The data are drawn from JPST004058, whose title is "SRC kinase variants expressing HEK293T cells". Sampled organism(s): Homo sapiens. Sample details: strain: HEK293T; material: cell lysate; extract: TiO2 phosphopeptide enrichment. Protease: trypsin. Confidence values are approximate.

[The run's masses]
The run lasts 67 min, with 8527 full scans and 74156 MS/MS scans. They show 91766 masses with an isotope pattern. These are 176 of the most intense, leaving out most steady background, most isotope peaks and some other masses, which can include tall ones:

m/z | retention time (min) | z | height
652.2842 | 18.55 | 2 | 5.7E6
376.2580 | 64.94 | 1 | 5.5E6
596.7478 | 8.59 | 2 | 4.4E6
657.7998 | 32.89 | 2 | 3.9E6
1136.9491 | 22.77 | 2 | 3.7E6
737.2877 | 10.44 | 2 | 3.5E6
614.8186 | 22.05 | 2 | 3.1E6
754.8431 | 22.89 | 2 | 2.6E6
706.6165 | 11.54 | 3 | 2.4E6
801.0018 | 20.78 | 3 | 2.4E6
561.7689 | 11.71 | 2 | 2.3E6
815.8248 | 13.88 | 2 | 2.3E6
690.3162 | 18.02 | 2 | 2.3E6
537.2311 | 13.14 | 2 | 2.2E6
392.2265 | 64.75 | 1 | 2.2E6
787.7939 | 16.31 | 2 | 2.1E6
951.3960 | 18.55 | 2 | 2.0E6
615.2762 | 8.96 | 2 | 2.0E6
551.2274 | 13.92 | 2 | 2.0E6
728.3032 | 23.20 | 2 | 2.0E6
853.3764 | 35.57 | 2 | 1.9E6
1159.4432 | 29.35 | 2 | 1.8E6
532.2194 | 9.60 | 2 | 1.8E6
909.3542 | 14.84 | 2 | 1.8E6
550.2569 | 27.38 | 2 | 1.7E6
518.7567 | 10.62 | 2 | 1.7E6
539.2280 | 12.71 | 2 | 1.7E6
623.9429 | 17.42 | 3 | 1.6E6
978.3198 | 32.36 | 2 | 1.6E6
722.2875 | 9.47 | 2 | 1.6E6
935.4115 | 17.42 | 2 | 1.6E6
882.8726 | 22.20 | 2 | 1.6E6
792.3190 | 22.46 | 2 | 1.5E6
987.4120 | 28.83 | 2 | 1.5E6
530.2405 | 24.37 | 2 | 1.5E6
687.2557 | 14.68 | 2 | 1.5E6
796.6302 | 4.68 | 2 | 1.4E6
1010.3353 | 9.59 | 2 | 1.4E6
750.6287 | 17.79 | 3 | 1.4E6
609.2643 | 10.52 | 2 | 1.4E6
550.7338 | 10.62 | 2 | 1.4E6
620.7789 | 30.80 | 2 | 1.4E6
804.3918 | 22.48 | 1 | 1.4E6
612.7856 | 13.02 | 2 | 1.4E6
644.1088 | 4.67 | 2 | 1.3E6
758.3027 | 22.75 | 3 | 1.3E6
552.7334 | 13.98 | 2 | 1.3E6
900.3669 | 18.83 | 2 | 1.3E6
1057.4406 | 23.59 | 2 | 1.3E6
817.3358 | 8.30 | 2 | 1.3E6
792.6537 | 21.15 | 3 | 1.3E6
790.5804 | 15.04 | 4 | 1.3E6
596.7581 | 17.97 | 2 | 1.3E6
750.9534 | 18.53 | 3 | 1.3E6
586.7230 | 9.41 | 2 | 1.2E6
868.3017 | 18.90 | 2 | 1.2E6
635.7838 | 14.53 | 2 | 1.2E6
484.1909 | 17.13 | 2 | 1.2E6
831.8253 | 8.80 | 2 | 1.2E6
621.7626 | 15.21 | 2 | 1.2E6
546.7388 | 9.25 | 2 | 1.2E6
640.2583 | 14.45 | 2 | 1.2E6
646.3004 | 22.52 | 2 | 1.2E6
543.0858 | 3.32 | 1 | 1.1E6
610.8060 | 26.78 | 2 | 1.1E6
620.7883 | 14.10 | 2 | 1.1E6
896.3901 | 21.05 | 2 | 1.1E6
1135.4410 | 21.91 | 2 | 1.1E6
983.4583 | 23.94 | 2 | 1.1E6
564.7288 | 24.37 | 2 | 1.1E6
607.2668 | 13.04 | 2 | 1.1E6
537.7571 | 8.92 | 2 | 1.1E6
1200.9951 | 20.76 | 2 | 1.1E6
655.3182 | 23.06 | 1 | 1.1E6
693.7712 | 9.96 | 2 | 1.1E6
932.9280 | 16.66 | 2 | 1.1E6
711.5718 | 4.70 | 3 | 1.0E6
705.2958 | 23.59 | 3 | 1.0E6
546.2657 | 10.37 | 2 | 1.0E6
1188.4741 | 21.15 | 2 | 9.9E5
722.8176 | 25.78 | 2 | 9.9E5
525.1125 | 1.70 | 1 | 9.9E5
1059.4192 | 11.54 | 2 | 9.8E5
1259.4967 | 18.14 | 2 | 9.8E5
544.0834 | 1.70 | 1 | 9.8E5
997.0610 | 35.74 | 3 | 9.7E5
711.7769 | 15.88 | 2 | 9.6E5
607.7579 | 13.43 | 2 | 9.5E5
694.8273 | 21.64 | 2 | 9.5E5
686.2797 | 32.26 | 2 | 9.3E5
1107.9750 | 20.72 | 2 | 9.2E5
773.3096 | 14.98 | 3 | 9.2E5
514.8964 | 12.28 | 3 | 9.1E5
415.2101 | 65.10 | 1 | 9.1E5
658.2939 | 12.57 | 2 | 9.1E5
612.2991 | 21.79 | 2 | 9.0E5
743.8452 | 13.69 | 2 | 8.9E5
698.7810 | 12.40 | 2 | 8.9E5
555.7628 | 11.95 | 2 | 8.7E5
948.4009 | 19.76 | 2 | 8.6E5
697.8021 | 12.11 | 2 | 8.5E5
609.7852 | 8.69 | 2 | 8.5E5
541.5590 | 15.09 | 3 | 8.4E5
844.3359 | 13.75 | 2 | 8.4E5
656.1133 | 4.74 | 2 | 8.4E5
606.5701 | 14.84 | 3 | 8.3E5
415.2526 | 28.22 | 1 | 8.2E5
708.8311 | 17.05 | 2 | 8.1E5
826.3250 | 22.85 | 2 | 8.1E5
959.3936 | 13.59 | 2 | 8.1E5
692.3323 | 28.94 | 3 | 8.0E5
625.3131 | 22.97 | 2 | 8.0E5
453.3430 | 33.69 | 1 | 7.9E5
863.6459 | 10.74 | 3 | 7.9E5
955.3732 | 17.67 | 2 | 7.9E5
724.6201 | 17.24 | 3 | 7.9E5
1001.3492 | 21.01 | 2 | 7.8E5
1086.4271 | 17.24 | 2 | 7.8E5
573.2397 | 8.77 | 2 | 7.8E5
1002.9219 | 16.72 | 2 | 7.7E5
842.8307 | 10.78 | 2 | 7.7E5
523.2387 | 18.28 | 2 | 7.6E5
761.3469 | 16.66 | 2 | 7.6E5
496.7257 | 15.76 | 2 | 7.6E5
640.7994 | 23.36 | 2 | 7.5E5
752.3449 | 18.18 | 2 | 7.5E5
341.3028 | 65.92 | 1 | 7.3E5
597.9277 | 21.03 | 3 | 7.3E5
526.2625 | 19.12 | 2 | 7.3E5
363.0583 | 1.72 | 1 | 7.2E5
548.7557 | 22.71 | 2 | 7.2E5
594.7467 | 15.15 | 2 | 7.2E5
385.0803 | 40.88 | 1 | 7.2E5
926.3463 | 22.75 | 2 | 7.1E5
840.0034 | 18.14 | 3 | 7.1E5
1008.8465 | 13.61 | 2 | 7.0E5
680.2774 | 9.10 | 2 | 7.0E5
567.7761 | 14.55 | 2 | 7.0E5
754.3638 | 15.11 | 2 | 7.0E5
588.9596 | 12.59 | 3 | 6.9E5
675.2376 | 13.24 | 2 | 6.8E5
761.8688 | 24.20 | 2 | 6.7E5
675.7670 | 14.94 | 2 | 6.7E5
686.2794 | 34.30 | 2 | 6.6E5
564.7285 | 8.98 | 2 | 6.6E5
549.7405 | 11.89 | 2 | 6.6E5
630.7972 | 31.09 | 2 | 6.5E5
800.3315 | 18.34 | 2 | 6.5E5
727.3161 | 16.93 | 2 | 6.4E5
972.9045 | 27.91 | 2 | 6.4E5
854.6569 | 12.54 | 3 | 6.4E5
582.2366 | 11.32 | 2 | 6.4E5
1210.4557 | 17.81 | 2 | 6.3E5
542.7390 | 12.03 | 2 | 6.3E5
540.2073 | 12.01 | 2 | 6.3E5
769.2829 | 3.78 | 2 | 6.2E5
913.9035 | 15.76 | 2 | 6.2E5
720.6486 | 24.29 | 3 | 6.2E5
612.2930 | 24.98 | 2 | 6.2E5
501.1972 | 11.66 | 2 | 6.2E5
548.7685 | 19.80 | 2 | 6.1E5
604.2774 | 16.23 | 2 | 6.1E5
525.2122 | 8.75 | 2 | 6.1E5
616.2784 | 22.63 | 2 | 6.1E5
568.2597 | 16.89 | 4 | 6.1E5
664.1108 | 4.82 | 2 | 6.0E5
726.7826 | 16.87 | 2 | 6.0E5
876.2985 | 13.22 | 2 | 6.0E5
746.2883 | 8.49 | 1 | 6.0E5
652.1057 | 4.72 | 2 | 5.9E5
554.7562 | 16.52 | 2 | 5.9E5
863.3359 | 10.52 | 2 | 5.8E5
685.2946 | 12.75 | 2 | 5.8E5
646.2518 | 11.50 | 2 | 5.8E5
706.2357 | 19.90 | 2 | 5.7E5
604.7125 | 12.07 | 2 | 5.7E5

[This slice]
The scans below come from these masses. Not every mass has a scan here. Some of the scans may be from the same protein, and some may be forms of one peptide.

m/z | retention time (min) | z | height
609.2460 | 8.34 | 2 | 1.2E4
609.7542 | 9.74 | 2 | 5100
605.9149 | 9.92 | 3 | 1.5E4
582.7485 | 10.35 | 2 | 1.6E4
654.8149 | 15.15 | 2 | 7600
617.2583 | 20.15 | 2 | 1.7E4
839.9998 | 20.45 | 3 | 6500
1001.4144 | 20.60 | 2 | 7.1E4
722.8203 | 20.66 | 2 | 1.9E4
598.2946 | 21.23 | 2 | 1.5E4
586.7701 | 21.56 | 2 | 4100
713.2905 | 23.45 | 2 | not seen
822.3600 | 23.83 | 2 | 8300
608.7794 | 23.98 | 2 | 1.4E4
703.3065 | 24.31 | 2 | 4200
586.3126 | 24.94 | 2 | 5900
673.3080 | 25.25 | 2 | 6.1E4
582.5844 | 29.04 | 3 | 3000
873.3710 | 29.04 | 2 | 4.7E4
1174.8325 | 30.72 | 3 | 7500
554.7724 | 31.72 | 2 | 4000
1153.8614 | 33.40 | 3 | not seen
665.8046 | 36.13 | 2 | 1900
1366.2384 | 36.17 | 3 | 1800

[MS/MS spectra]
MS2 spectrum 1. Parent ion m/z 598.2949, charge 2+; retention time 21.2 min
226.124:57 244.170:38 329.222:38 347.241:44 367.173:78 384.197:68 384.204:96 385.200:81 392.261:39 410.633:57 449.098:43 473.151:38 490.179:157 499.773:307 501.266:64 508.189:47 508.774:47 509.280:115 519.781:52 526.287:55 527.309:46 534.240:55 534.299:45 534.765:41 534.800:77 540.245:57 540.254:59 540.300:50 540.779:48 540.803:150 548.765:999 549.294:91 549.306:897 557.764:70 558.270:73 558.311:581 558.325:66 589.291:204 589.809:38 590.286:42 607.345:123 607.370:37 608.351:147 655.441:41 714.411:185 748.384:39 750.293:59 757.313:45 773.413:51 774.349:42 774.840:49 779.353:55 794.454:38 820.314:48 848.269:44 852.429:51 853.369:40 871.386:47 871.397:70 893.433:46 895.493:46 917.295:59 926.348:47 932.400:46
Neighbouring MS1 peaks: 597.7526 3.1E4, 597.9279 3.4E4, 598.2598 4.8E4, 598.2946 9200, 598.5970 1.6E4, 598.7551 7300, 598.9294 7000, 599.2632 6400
Fragment assignments: {"prec-H3PO4(2+)": 549.306, "prec-H2O(2+)": 589.291, "y6": 714.411, "b4-H3PO4": 384.197, "b7": 779.353, "int(PSLIE)": 540.300, "b8-H3PO4": 794.454}
Plausible peptides: {"RASS(ph)PSLIER": "likely, 75%", "RAS(ph)SPSLIER": "unlikely, 15%"}
The fragments leave the site open.
Source protein: Uncharacterized protein C1orf226 (C1orf226, A1L170)

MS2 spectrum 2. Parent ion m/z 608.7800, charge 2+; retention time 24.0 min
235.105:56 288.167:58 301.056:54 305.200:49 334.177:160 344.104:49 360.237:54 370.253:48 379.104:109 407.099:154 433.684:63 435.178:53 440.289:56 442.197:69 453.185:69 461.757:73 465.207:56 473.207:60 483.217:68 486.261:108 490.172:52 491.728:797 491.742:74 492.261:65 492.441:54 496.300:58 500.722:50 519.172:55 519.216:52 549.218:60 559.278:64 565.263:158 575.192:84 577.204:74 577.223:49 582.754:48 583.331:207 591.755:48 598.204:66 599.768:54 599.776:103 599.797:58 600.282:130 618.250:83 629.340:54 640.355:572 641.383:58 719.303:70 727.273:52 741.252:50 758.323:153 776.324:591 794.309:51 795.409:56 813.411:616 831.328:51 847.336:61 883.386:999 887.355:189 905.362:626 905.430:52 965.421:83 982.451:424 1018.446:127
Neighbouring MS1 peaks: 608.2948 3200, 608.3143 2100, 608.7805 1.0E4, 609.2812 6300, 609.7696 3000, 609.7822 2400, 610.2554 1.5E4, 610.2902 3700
Fragment assignments: {"y7": 883.386, "y8(2+)": 491.728, "y6": 640.355, "y8": 982.451, "y5": 583.331, "b3": 334.177, "y9(2+)": 565.263, "prec-H2O(2+) 13C": 600.282, "prec-H2O(2+)": 599.776, "y8-NH3": 965.421, "b4": 577.204, "y7(2+)": 442.197, "y8-NH3(2+)": 483.217, "y7-NH3(2+)": 433.684, "y4": 496.300, "b2": 235.105, "int(Y(ph)G)": 301.056, "int(FVY(ph))": 490.172}
Plausible peptides: {"SFVY(ph)GSHLAR": "confident, 99%"}
Source protein: Zinc finger protein 316 (ZNF316, A6NFI3)

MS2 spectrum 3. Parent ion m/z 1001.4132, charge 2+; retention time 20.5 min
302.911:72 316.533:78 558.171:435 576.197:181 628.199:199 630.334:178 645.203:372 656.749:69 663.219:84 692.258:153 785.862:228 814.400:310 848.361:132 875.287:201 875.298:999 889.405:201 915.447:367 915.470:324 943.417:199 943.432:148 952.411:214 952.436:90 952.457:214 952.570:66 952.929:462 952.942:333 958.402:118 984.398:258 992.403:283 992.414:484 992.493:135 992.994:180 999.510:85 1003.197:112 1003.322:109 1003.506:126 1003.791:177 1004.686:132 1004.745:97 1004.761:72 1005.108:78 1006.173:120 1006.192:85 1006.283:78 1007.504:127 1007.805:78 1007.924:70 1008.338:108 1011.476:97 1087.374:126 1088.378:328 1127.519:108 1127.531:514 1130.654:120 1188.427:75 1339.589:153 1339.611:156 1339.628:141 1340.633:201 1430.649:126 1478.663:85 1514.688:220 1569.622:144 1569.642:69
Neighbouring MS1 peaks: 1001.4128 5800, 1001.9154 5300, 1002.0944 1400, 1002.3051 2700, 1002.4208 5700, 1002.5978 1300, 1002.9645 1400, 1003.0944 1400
Fragment assignments: {"b8": 875.298, "y11": 1127.531, "b5-H2O": 558.171, "b6-H2O": 645.203, "y9": 915.447, "y8": 814.400, "prec-H2O(2+)": 992.403, "y13": 1339.611, "b10": 1087.374, "prec-H3PO4(2+)": 952.436, "b6": 663.219, "b11": 1188.427}
Plausible peptides: {"SHS(ph)PSSPDPDTPSPVGDSR": "possible, 50%", "S(ph)HSPSSPDPDTPSPVGDSR": "unlikely, 5%"}
The fragments leave the site open.
Source protein: Stromal interaction molecule 1 (STIM1, Q13586), if the peptide is right

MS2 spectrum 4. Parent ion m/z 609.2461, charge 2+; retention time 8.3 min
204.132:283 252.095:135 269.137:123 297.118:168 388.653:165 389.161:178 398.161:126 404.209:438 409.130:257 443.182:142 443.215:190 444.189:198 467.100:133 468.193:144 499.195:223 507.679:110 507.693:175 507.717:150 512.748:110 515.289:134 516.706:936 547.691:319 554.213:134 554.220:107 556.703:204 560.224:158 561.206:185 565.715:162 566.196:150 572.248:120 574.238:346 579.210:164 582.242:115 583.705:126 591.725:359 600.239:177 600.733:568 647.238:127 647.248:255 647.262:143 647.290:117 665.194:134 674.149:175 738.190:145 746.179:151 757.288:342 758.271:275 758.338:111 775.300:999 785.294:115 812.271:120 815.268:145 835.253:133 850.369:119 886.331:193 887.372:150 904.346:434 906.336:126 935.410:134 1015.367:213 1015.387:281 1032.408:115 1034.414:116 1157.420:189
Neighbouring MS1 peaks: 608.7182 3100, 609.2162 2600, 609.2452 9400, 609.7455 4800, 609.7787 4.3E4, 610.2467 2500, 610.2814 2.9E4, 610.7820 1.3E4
Fragment assignments: {"y6": 775.300, "y8(2+)": 516.706, "prec-NH3(2+)": 600.733, "y4": 404.209, "y7": 904.346, "y6-H2O": 757.288, "y2": 204.132, "y8-NH3": 1015.387, "y6-NH3": 758.271, "y5": 647.248, "y7-H2O": 886.331, "prec-H2O(2+)": 600.239, "y8-H2O(2+)": 507.693, "b3-NH3": 297.118, "b4": 443.182, "y8": 1032.408, "b5-NH3": 554.220}
Plausible peptides: {"ANQEQY(ph)AEGK": "confident, 99%"}
Source protein: Mortality factor 4-like protein 1 (MORF4L1, Q9UBU8)

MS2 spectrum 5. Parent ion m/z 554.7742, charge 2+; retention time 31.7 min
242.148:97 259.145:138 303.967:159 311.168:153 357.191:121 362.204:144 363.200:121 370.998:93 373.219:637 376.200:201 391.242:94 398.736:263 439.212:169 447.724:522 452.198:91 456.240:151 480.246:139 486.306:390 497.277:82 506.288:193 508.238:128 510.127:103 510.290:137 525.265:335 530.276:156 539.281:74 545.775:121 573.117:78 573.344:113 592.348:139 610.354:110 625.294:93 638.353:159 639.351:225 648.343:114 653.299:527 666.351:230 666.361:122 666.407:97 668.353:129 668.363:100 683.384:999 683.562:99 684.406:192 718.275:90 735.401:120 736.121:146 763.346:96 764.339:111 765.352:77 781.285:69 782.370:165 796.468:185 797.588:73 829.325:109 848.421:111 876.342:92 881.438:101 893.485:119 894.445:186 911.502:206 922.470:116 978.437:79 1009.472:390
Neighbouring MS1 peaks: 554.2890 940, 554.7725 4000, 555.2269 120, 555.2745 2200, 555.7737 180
Fragment assignments: {"y6-H3PO4": 683.384, "y3": 373.219, "y5": 653.299, "y7(2+)": 447.724, "y4": 486.306, "y8": 1009.472, "b5-H3PO4": 525.265, "y7-H3PO4(2+)": 398.736, "y8-H3PO4": 911.502, "y7": 894.445, "y7-H3PO4": 796.468, "b4-NH3": 439.212, "b6-H3PO4": 638.353, "b4": 456.240, "y2-NH3": 259.145, "prec-H2O(2+)": 545.775, "b7-H3PO4": 735.401, "y6-NH3": 764.339, "int(LQ)": 242.148, "y6-H2O": 763.346}
Plausible peptides: {"VDLQS(ph)LPTR": "confident, 99%"}
Source protein: Protein dpy-30 homolog (DPY30, Q9C005)

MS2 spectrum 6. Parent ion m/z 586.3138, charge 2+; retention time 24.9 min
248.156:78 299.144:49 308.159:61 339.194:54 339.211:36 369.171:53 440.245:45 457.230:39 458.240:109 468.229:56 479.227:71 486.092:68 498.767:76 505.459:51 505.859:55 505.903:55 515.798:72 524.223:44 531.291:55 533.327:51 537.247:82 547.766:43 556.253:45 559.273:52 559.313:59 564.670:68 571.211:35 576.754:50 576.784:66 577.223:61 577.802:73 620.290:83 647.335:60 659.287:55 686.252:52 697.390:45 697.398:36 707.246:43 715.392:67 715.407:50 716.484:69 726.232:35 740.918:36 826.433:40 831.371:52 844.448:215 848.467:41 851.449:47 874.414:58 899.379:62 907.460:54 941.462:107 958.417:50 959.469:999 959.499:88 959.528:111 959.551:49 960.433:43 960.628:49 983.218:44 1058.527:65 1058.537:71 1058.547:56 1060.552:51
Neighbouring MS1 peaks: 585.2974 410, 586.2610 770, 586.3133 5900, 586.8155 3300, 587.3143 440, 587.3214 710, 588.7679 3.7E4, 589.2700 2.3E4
Fragment assignments: {"y8": 959.469, "y7": 844.448, "y8-H2O": 941.462, "y2": 248.156, "prec-NH3(2+)": 577.802, "y9": 1058.537, "y6": 715.392, "y6-H2O": 697.390, "y7-H2O": 826.433, "b4": 457.230}
Plausible peptides: {"LVDEEPQLTK": "confident, 99%"}
Source protein: ATP-binding cassette sub-family F member 2 (ABCF2, Q9UG63)

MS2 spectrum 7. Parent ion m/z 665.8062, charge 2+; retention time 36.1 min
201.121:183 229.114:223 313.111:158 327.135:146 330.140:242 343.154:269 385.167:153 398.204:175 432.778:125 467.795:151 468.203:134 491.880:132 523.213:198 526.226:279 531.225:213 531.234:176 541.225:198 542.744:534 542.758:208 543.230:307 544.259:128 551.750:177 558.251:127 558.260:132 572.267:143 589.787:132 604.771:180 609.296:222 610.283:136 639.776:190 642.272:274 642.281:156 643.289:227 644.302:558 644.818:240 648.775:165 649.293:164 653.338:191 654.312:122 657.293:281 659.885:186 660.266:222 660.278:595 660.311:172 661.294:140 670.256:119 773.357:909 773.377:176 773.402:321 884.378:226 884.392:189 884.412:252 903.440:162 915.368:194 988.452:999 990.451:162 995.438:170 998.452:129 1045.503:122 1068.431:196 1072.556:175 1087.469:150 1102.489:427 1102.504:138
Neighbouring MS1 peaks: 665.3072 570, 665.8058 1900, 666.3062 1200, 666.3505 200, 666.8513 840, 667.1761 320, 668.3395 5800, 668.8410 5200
Fragment assignments: {"y7": 988.452, "y5": 773.357, "y4": 660.278, "y8-H2O(2+)": 542.744, "y8": 1102.489, "y8-NH3(2+)": 543.230, "prec-NH3(2+)": 657.293, "y4-H2O": 642.272, "int(NSQ)": 330.140, "b2": 229.114, "b5-NH3": 541.225, "y6-NH3": 884.392, "a2": 201.121, "y8(2+)": 551.750, "y3": 531.234, "b5": 558.251, "b6-NH3": 654.312}
Plausible peptides: {"DLNSQLEY(ph)LR": "confident, 99%"}
Source protein: Structural maintenance of chromosomes flexible hinge domain-containing protein 1 (SMCHD1, A6NHR9)

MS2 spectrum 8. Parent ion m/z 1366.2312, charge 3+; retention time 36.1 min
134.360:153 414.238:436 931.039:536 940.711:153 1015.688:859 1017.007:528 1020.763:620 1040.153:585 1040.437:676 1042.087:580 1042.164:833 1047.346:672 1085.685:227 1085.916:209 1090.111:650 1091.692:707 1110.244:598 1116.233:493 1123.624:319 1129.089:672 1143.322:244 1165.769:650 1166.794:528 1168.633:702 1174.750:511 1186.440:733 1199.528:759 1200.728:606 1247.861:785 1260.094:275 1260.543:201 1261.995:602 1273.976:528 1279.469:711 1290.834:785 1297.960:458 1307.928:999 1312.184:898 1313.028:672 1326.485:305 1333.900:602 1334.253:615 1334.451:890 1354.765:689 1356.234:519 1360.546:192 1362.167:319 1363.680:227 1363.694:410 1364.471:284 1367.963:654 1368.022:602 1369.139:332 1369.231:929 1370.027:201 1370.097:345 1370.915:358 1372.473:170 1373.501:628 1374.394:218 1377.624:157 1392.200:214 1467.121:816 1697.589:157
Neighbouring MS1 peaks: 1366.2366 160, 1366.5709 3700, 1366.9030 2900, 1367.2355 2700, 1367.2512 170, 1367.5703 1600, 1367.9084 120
Fragment assignments: nothing assigned
Plausible peptides: not identified

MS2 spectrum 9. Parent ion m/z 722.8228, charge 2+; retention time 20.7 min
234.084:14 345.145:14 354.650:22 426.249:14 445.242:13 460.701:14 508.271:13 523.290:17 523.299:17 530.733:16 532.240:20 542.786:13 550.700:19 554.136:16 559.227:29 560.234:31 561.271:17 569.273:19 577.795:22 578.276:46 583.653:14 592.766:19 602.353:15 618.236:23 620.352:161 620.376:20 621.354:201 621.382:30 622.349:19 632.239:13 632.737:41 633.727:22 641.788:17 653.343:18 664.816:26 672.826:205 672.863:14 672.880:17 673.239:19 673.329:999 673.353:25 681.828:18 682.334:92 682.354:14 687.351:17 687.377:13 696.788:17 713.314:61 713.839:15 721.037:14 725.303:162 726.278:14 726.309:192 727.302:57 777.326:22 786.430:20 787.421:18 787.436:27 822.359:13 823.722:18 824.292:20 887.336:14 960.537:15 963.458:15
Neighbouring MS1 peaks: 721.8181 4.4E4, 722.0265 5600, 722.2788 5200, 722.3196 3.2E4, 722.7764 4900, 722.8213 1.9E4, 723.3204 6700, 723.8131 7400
Fragment assignments: nothing assigned
Plausible peptides: unknown

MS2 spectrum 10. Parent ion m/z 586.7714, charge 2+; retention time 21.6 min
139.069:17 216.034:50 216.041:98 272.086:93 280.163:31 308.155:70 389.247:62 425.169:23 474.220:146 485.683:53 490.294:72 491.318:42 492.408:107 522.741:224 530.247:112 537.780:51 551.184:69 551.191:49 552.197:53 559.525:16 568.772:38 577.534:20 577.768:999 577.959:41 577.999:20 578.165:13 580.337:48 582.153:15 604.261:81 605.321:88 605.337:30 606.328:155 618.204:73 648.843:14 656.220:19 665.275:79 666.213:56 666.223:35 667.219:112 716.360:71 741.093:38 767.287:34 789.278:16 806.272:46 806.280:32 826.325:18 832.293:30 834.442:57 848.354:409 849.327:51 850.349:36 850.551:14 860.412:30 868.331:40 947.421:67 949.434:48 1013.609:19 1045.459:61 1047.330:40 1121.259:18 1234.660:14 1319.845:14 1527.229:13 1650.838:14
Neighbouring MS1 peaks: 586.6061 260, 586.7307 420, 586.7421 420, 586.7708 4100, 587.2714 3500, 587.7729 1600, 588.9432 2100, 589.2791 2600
Fragment assignments: {"prec-H2O(2+)": 577.768, "y6": 848.354, "y8(2+)": 522.741, "y7(2+)": 474.220, "immonium Y(ph)": 216.041, "y5": 605.321, "y4": 490.294, "b3-NH3": 308.155, "y7": 947.421, "y3": 389.247, "b5-NH3": 666.213, "prec-H3PO4(2+)": 537.780, "b4-NH3": 551.191}
Plausible peptides: {"QPVY(ph)DTTIR": "confident, 99%"}
Source protein: Microtubule-actin cross-linking factor 1, isoforms 1/2/3/4/5 (MACF1, Q9UPN3)

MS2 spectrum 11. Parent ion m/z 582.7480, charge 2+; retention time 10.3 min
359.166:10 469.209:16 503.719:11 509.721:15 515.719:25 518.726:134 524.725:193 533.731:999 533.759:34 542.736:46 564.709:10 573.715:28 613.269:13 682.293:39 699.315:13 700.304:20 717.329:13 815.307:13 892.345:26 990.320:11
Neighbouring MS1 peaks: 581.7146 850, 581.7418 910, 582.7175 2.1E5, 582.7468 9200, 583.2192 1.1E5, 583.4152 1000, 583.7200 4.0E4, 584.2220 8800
Fragment assignments: {"prec-H3PO4(2+)": 533.759, "y7-NH3(2+)": 509.721}
Plausible peptides: {"ET(ph)HRDRDR": "possible, 60%"}
Source protein: YLP motif-containing protein 1 (YLPM1, P49750), if the peptide is right

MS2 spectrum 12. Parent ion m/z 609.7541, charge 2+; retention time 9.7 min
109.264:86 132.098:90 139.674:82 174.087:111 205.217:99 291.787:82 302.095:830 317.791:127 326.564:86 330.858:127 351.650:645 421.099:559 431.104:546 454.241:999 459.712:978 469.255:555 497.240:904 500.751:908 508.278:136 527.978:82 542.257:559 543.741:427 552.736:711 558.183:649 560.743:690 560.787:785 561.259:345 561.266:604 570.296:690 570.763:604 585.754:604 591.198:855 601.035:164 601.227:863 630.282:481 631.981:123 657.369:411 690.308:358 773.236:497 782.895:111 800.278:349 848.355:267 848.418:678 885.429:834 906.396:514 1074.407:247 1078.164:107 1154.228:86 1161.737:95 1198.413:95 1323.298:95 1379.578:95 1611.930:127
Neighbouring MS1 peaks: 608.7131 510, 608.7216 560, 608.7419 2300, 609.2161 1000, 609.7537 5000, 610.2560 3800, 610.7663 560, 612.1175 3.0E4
Fragment assignments: nothing assigned
Plausible peptides: unknown

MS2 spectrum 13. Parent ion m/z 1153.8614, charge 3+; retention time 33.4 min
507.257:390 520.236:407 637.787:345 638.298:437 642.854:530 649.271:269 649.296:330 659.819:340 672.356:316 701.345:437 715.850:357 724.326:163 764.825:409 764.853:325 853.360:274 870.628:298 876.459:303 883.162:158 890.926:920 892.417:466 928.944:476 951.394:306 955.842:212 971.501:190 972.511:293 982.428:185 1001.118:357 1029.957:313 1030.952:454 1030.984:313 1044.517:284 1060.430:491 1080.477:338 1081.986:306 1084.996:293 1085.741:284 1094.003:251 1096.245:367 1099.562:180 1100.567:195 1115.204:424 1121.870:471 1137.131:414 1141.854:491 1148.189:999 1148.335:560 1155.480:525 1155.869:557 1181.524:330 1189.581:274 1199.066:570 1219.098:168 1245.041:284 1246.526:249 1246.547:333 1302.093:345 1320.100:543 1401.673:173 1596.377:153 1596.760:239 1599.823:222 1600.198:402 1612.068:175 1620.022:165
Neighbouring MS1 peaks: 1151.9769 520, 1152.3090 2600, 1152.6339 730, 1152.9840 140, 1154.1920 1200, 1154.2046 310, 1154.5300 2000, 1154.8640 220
Fragment assignments: {"prec-NH3(3+)": 1148.189, "y16(2+)": 890.926, "y4": 520.236, "y11(2+)": 637.787, "y19(2+)": 1080.477, "y18(2+)": 1029.957, "y22(2+)": 1245.041, "y5": 649.271, "b11 13C": 1100.567, "b10": 971.501, "b11": 1099.562, "b14": 1401.673}
Plausible peptides: {"APVSSTESVIQSNTPT(ph)PPPSQPLNETAEEESR": "likely, 65%", "APVSSTESVIQSNTPTPPPSQPLNET(ph)AEEESR": "unlikely, 15%", "APVSSTESVIQSNTPTPPPS(ph)QPLNETAEEESR": "unlikely, 5%"}
The fragments leave the site open.
Source protein: Echinoderm microtubule-associated protein-like 4 (EML4, Q9HC35)

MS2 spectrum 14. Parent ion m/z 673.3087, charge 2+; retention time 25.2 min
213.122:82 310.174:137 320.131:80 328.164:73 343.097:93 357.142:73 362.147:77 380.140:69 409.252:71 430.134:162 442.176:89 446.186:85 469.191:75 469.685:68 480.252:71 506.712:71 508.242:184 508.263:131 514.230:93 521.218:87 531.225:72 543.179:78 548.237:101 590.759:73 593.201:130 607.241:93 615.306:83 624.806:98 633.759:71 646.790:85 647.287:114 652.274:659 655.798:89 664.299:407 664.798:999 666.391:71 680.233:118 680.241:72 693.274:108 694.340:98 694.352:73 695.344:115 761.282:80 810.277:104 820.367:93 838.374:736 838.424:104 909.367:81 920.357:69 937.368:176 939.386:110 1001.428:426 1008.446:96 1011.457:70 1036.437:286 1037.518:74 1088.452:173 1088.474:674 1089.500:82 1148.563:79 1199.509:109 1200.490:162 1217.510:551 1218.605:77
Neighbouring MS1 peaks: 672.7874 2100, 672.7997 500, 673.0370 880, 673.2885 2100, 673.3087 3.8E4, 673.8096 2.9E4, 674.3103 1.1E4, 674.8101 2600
Fragment assignments: {"prec-NH3(2+)": 664.798, "y6": 838.374, "y8": 1088.474, "y4": 652.274, "y9": 1217.510, "y7": 1001.428, "prec-H2O(2+)": 664.299, "b8": 1036.437, "b4": 508.242, "b7": 937.368, "int(SVY(ph))": 430.134, "y9-NH3": 1200.490, "y2": 310.174, "int(YSVY(ph))": 593.201, "b9": 1199.509, "b6": 694.340, "a8": 1008.446, "y6-H2O": 820.367, "int(VY(ph)V)": 442.176, "b7(2+)": 469.191, "y3": 409.252, "b7-NH3": 920.357}
Plausible peptides: {"KESYSVY(ph)VYK": "confident, 99%"}
Source protein: Histone H2B type F-S (H2BC12L, P57053) (or a close relative)

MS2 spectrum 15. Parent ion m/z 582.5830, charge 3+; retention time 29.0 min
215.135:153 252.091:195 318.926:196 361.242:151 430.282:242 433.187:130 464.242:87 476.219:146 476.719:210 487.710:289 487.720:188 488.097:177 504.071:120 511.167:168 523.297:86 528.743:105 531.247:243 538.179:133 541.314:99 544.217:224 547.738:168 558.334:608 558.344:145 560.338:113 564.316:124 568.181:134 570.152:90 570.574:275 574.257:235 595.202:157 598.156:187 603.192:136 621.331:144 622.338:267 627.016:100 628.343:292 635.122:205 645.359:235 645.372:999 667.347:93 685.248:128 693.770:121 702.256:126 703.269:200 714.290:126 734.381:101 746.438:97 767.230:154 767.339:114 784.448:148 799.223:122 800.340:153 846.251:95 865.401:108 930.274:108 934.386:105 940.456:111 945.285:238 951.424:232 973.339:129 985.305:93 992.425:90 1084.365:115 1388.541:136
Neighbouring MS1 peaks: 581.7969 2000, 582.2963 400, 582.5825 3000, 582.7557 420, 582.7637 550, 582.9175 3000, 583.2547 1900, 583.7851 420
Fragment assignments: {"y6": 645.372, "y5": 558.334, "y6-NH3": 628.343, "b7": 945.285, "y14-H2O(2+)": 800.340, "b6": 702.256}
Plausible peptides: {"QDVDDEY(ph)GVSQALAR": "probable, 90%"}
Source protein: SWI/SNF-related matrix-associated actin-dependent regulator of chromatin subfamily A member 4 (SMARCA4, P51532)

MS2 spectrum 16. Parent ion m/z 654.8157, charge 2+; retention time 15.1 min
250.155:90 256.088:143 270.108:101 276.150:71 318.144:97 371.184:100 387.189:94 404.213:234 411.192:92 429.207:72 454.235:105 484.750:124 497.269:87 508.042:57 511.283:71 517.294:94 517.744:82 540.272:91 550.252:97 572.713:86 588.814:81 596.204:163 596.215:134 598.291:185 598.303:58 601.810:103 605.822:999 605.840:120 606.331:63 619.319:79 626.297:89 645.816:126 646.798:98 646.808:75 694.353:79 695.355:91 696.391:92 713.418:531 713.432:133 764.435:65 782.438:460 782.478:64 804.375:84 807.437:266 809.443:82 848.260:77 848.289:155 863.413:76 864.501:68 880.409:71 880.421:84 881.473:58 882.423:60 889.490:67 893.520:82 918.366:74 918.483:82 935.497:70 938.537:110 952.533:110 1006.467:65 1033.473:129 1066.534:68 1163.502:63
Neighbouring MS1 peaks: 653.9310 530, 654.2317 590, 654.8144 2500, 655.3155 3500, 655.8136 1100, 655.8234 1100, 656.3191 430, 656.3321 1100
Fragment assignments: {"prec-H3PO4(2+)": 605.822, "y6": 713.418, "y7-H3PO4": 782.438, "b9-H3PO4": 807.437, "y3": 404.213, "b6": 596.204, "b10": 1033.473, "prec-H2O(2+)": 645.816, "y3-NH3": 387.189, "y4": 517.294, "b5-H2O": 411.192, "y6-NH3": 696.391, "y9(2+)": 540.272, "y11(2+)": 626.297, "y7": 880.421, "b8-H3PO4": 694.353, "b5": 429.207, "y2": 276.150, "b10-H3PO4": 935.497}
Plausible peptides: {"GGDAKS(ph)PVLQEK": "confident, 99%"}
Source protein: Zinc finger protein 316 (ZNF316, A6NFI3)

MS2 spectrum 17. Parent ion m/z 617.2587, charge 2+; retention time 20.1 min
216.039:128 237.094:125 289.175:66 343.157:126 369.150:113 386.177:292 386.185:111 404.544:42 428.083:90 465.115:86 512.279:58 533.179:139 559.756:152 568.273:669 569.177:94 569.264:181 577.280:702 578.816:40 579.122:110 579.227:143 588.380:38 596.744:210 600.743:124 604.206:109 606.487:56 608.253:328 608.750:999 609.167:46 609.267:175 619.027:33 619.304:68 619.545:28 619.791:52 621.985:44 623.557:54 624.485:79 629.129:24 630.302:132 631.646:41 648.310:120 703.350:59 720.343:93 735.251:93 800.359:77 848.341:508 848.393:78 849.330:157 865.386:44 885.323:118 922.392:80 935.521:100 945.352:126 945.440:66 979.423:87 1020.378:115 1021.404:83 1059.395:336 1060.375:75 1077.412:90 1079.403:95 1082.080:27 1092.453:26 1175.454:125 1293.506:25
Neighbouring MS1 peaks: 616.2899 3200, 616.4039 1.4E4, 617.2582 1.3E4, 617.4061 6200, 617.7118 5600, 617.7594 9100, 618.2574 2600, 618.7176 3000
Fragment assignments: {"prec-NH3(2+)": 608.750, "prec-H3PO4(2+)": 568.273, "y6": 848.341, "b9": 1059.395, "prec-H2O(2+)": 608.253, "b4": 386.177, "y3": 533.179, "b6": 630.302, "immonium Y(ph)": 216.039, "y7-H2O": 945.352, "y8": 1020.378, "b4-NH3": 369.150, "y4": 604.206, "y5": 735.251, "y9": 1077.412, "y9-NH3": 1060.375}
Plausible peptides: {"RGGDLMAY(ph)DR": "confident, 99%"}
Source protein: Heterogeneous nuclear ribonucleoprotein K (HNRNPK, P61978)

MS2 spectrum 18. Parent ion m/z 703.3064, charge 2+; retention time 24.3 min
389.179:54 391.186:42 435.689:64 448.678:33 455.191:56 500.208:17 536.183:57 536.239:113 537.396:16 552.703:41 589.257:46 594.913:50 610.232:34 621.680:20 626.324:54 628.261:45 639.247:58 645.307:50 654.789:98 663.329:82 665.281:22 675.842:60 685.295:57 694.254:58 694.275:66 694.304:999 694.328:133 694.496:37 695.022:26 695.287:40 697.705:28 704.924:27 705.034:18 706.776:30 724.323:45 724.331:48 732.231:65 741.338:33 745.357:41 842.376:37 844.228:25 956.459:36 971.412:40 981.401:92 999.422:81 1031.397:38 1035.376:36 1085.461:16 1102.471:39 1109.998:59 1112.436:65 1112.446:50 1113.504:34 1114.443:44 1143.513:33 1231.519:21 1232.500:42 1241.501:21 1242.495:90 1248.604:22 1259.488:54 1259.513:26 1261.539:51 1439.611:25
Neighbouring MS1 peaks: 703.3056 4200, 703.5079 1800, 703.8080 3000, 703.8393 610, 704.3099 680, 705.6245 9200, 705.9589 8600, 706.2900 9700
Fragment assignments: {"prec-H2O(2+)": 694.304, "y4": 536.239, "b7-H2O": 981.401, "b9-NH3": 1242.495, "b7": 999.422, "b6(2+)": 435.689, "y3-H2O": 389.179, "b8-H2O": 1112.446, "y8(2+)": 589.257, "b4": 628.261, "b4-H2O": 610.232, "b5": 741.338, "b9": 1259.513, "y5": 665.281, "a9": 1231.519, "b9-H2O": 1241.501, "b7(2+)": 500.208}
Plausible peptides: {"EVY(ph)RLEEMEK": "confident, 99%"}
Source protein: Cap-specific mRNA (nucleoside-2'-O-)-methyltransferase 1 (CMTR1, Q8N1G2)

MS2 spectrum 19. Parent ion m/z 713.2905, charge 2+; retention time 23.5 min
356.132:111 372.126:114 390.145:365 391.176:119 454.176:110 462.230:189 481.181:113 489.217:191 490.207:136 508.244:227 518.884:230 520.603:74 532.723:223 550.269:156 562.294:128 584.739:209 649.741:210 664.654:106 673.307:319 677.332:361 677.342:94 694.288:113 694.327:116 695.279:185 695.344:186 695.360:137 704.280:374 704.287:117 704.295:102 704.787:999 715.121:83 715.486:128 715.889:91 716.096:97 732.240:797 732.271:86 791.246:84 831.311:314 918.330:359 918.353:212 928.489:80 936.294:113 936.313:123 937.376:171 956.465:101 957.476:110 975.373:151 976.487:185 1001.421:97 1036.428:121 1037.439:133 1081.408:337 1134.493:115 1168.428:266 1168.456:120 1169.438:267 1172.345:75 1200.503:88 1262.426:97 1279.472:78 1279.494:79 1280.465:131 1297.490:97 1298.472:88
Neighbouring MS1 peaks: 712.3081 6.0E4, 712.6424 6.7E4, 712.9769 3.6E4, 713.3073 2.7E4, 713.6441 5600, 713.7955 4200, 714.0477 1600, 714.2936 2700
Against scan 14, this peptide measures about 79.96 Da heavier. The peaks in common include that scan's b4, b6, b7 and b8. Moved by the same mass: scan 14's b9 to 1279.472, y2 to 390.145, y3 to 489.217, y4 to 732.240, y6 to 918.330.
Fragment assignments: {"prec-NH3(2+)": 704.787, "y4": 732.240, "y2": 390.145, "y6": 918.330, "y7": 1081.408, "y5": 831.311, "y8 13C": 1169.438, "y8": 1168.428, "b4": 508.244, "y3": 489.217, "b7": 937.376, "b8 13C": 1037.439, "y9-NH3": 1280.465, "b8": 1036.428, "prec-H2O(2+)": 704.287, "b6": 694.327, "b9-NH3": 1262.426, "y9": 1297.490, "b9": 1279.472}
Plausible peptides: {"KESYSVY(ph)VY(ph)K": "confident, 99%"}
Source protein: Histone H2B type F-S (H2BC12L, P57053) (or a close relative)

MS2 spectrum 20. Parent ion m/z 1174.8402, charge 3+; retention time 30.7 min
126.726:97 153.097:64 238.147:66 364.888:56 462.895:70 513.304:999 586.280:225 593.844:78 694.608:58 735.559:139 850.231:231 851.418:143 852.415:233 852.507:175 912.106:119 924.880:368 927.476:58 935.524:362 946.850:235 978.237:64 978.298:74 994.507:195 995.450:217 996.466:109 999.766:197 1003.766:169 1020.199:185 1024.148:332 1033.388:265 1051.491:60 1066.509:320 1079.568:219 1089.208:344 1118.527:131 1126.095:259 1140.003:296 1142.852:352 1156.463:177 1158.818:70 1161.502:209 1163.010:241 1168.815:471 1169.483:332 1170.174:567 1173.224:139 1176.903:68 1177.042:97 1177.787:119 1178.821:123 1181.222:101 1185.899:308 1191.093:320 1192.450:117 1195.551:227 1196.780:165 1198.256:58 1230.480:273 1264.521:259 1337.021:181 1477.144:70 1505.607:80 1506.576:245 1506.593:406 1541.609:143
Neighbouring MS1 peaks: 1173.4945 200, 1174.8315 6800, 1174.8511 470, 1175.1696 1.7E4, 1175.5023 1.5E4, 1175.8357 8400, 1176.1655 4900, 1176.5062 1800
Fragment assignments: {"b5": 513.304, "prec-H2O(3+)": 1168.815, "y17(2+)": 924.880, "y11": 1066.509, "b23(2+)": 1264.521, "y12": 1195.551, "y5": 586.280, "y8": 851.418, "y28(2+)": 1505.607}
Plausible peptides: {"QVLTAPGS(ph)AGQPRSEDEDS(ph)LEEAGSPAPGPC(cam)PR": "unlikely, 20%", "QVLTAPGS(ph)AGQPRS(ph)EDEDSLEEAGSPAPGPC(cam)PR": "unlikely, 20%", "QVLTAPGSAGQPRS(ph)EDEDS(ph)LEEAGSPAPGPC(cam)PR": "unlikely, 10%"}
The fragments leave the site open.
Source protein: Kelch domain-containing protein 4 (KLHDC4, Q8TBB5), if the peptide is right

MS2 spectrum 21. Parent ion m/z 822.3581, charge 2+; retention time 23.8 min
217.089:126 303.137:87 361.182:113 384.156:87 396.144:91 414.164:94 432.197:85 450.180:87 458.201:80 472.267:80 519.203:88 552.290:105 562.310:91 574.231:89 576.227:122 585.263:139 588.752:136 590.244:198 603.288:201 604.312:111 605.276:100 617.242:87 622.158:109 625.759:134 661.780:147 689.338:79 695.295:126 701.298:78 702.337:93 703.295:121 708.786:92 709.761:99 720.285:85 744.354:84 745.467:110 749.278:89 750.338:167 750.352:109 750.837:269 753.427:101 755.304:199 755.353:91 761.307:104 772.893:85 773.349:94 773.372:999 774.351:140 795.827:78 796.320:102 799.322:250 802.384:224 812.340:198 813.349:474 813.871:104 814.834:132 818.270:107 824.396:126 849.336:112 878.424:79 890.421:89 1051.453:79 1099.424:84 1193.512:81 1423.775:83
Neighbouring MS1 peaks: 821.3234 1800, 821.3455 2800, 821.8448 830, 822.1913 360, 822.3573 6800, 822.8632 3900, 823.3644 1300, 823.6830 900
Fragment assignments: {"prec-H3PO4(2+)": 773.372, "prec-H2O(2+)": 813.349, "y6": 802.384, "y9(2+)": 585.263, "y3": 432.197, "b8-H3PO4": 744.354, "b10": 1099.424}
Plausible peptides: {"KDSSGSIS(ph)EQLPC(cam)R": "possible, 40%", "KDSS(ph)GSISEQLPC(cam)R": "unlikely, 20%", "KDSSGS(ph)ISEQLPC(cam)R": "unlikely, 15%", "KDS(ph)SGSISEQLPC(cam)R": "unlikely, 15%"}
The fragments leave the site open.
Source protein: Histone-lysine N-methyltransferase 2C (KMT2C, Q8NEZ4)

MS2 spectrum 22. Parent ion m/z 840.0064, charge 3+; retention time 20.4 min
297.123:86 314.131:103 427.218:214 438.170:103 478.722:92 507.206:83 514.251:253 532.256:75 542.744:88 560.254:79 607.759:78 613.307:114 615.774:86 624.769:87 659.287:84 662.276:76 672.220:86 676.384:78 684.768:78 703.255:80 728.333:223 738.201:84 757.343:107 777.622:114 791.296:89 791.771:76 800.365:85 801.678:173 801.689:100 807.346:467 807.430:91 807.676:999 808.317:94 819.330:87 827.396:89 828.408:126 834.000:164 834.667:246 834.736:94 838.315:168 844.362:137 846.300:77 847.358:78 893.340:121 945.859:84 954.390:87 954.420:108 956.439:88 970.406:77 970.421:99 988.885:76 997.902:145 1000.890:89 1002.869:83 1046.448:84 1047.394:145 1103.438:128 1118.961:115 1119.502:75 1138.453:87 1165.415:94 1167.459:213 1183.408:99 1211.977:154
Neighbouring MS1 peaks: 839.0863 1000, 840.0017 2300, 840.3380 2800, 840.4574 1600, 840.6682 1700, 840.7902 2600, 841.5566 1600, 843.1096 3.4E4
Fragment assignments: {"prec-H3PO4(3+) 13C": 807.676, "prec-H3PO4(3+)": 807.346, "b5": 514.251, "y6": 728.333, "b4": 427.218, "y20(2+)": 1167.459, "prec-H2O(3+)": 834.000, "b8": 844.362, "b11": 1103.438, "y15-NH3(2+)": 893.340, "y5": 613.307, "b3": 314.131, "y8(2+)": 478.722, "y7": 827.396, "y8": 956.439, "y10(2+)": 624.769, "y10-H2O(2+)": 615.774, "y11-H3PO4(2+)": 659.287, "int(YEVD)": 507.206, "y17(2+)": 1002.869, "y9(2+)": 560.254, "b10-H2O": 970.406, "y9": 1119.502}
Plausible peptides: {"PSEISDSQGSDS(ph)EYEVDSNHQK": "probable, 90%", "PSEISDSQGS(ph)DSEYEVDSNHQK": "unlikely, 5%"}
The fragments leave the site open.
Source protein: Protein sidekick-2 (SDK2, Q58EX2)

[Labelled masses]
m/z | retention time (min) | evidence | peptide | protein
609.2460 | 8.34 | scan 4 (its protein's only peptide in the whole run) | ANQEQY(ph)AEGK | MORF4L1 (rests on one peptide)
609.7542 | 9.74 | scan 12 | no label | -
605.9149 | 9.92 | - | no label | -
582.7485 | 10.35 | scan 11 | ET(ph)HRDRDR (uncertain) | YLPM1, if the peptide is right
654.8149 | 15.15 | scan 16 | GGDAKS(ph)PVLQEK | ZNF316
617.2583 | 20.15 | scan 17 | RGGDLMAY(ph)DR | HNRNPK
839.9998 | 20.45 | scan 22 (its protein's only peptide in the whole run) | PSEISDSQGSDS(ph)EYEVDSNHQK (site uncertain) | SDK2 (rests on one peptide)
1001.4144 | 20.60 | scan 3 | SHS(ph)PSSPDPDTPSPVGDSR (only a guess) | STIM1, if the peptide is right
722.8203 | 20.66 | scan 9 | no label | -
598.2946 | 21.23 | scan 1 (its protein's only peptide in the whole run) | RASS(ph)PSLIER (site uncertain) | C1orf226 (rests on one peptide)
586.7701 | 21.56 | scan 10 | QPVY(ph)DTTIR | MACF1
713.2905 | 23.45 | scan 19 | KESYSVY(ph)VY(ph)K | H2BC12L (or a close relative)
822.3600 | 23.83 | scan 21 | KDSSGSIS(ph)EQLPC(cam)R (site uncertain) | KMT2C
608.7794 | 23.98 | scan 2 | SFVY(ph)GSHLAR | ZNF316
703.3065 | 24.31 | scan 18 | EVY(ph)RLEEMEK | CMTR1
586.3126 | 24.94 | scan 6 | LVDEEPQLTK | ABCF2
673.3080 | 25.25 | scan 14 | KESYSVY(ph)VYK | H2BC12L (or a close relative)
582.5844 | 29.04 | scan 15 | QDVDDEY(ph)GVSQALAR | SMARCA4
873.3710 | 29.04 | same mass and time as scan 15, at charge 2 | QDVDDEY(ph)GVSQALAR | SMARCA4
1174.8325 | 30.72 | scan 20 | QVLTAPGS(ph)AGQPRSEDEDS(ph)LEEAGSPAPGPC(cam)PR (only a guess) | KLHDC4, if the peptide is right
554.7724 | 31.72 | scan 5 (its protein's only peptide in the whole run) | VDLQS(ph)LPTR | DPY30 (rests on one peptide)
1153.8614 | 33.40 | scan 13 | APVSSTESVIQSNTPT(ph)PPPSQPLNETAEEESR (site uncertain) | EML4
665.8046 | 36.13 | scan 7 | DLNSQLEY(ph)LR | SMCHD1
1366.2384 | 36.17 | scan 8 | no label | -

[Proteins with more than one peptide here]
- Scans 2 and 16: 2 peptides of Zinc finger protein 316 (ZNF316, A6NFI3). These scans cover residues 107-118 and 727-736 of its 1004 residues.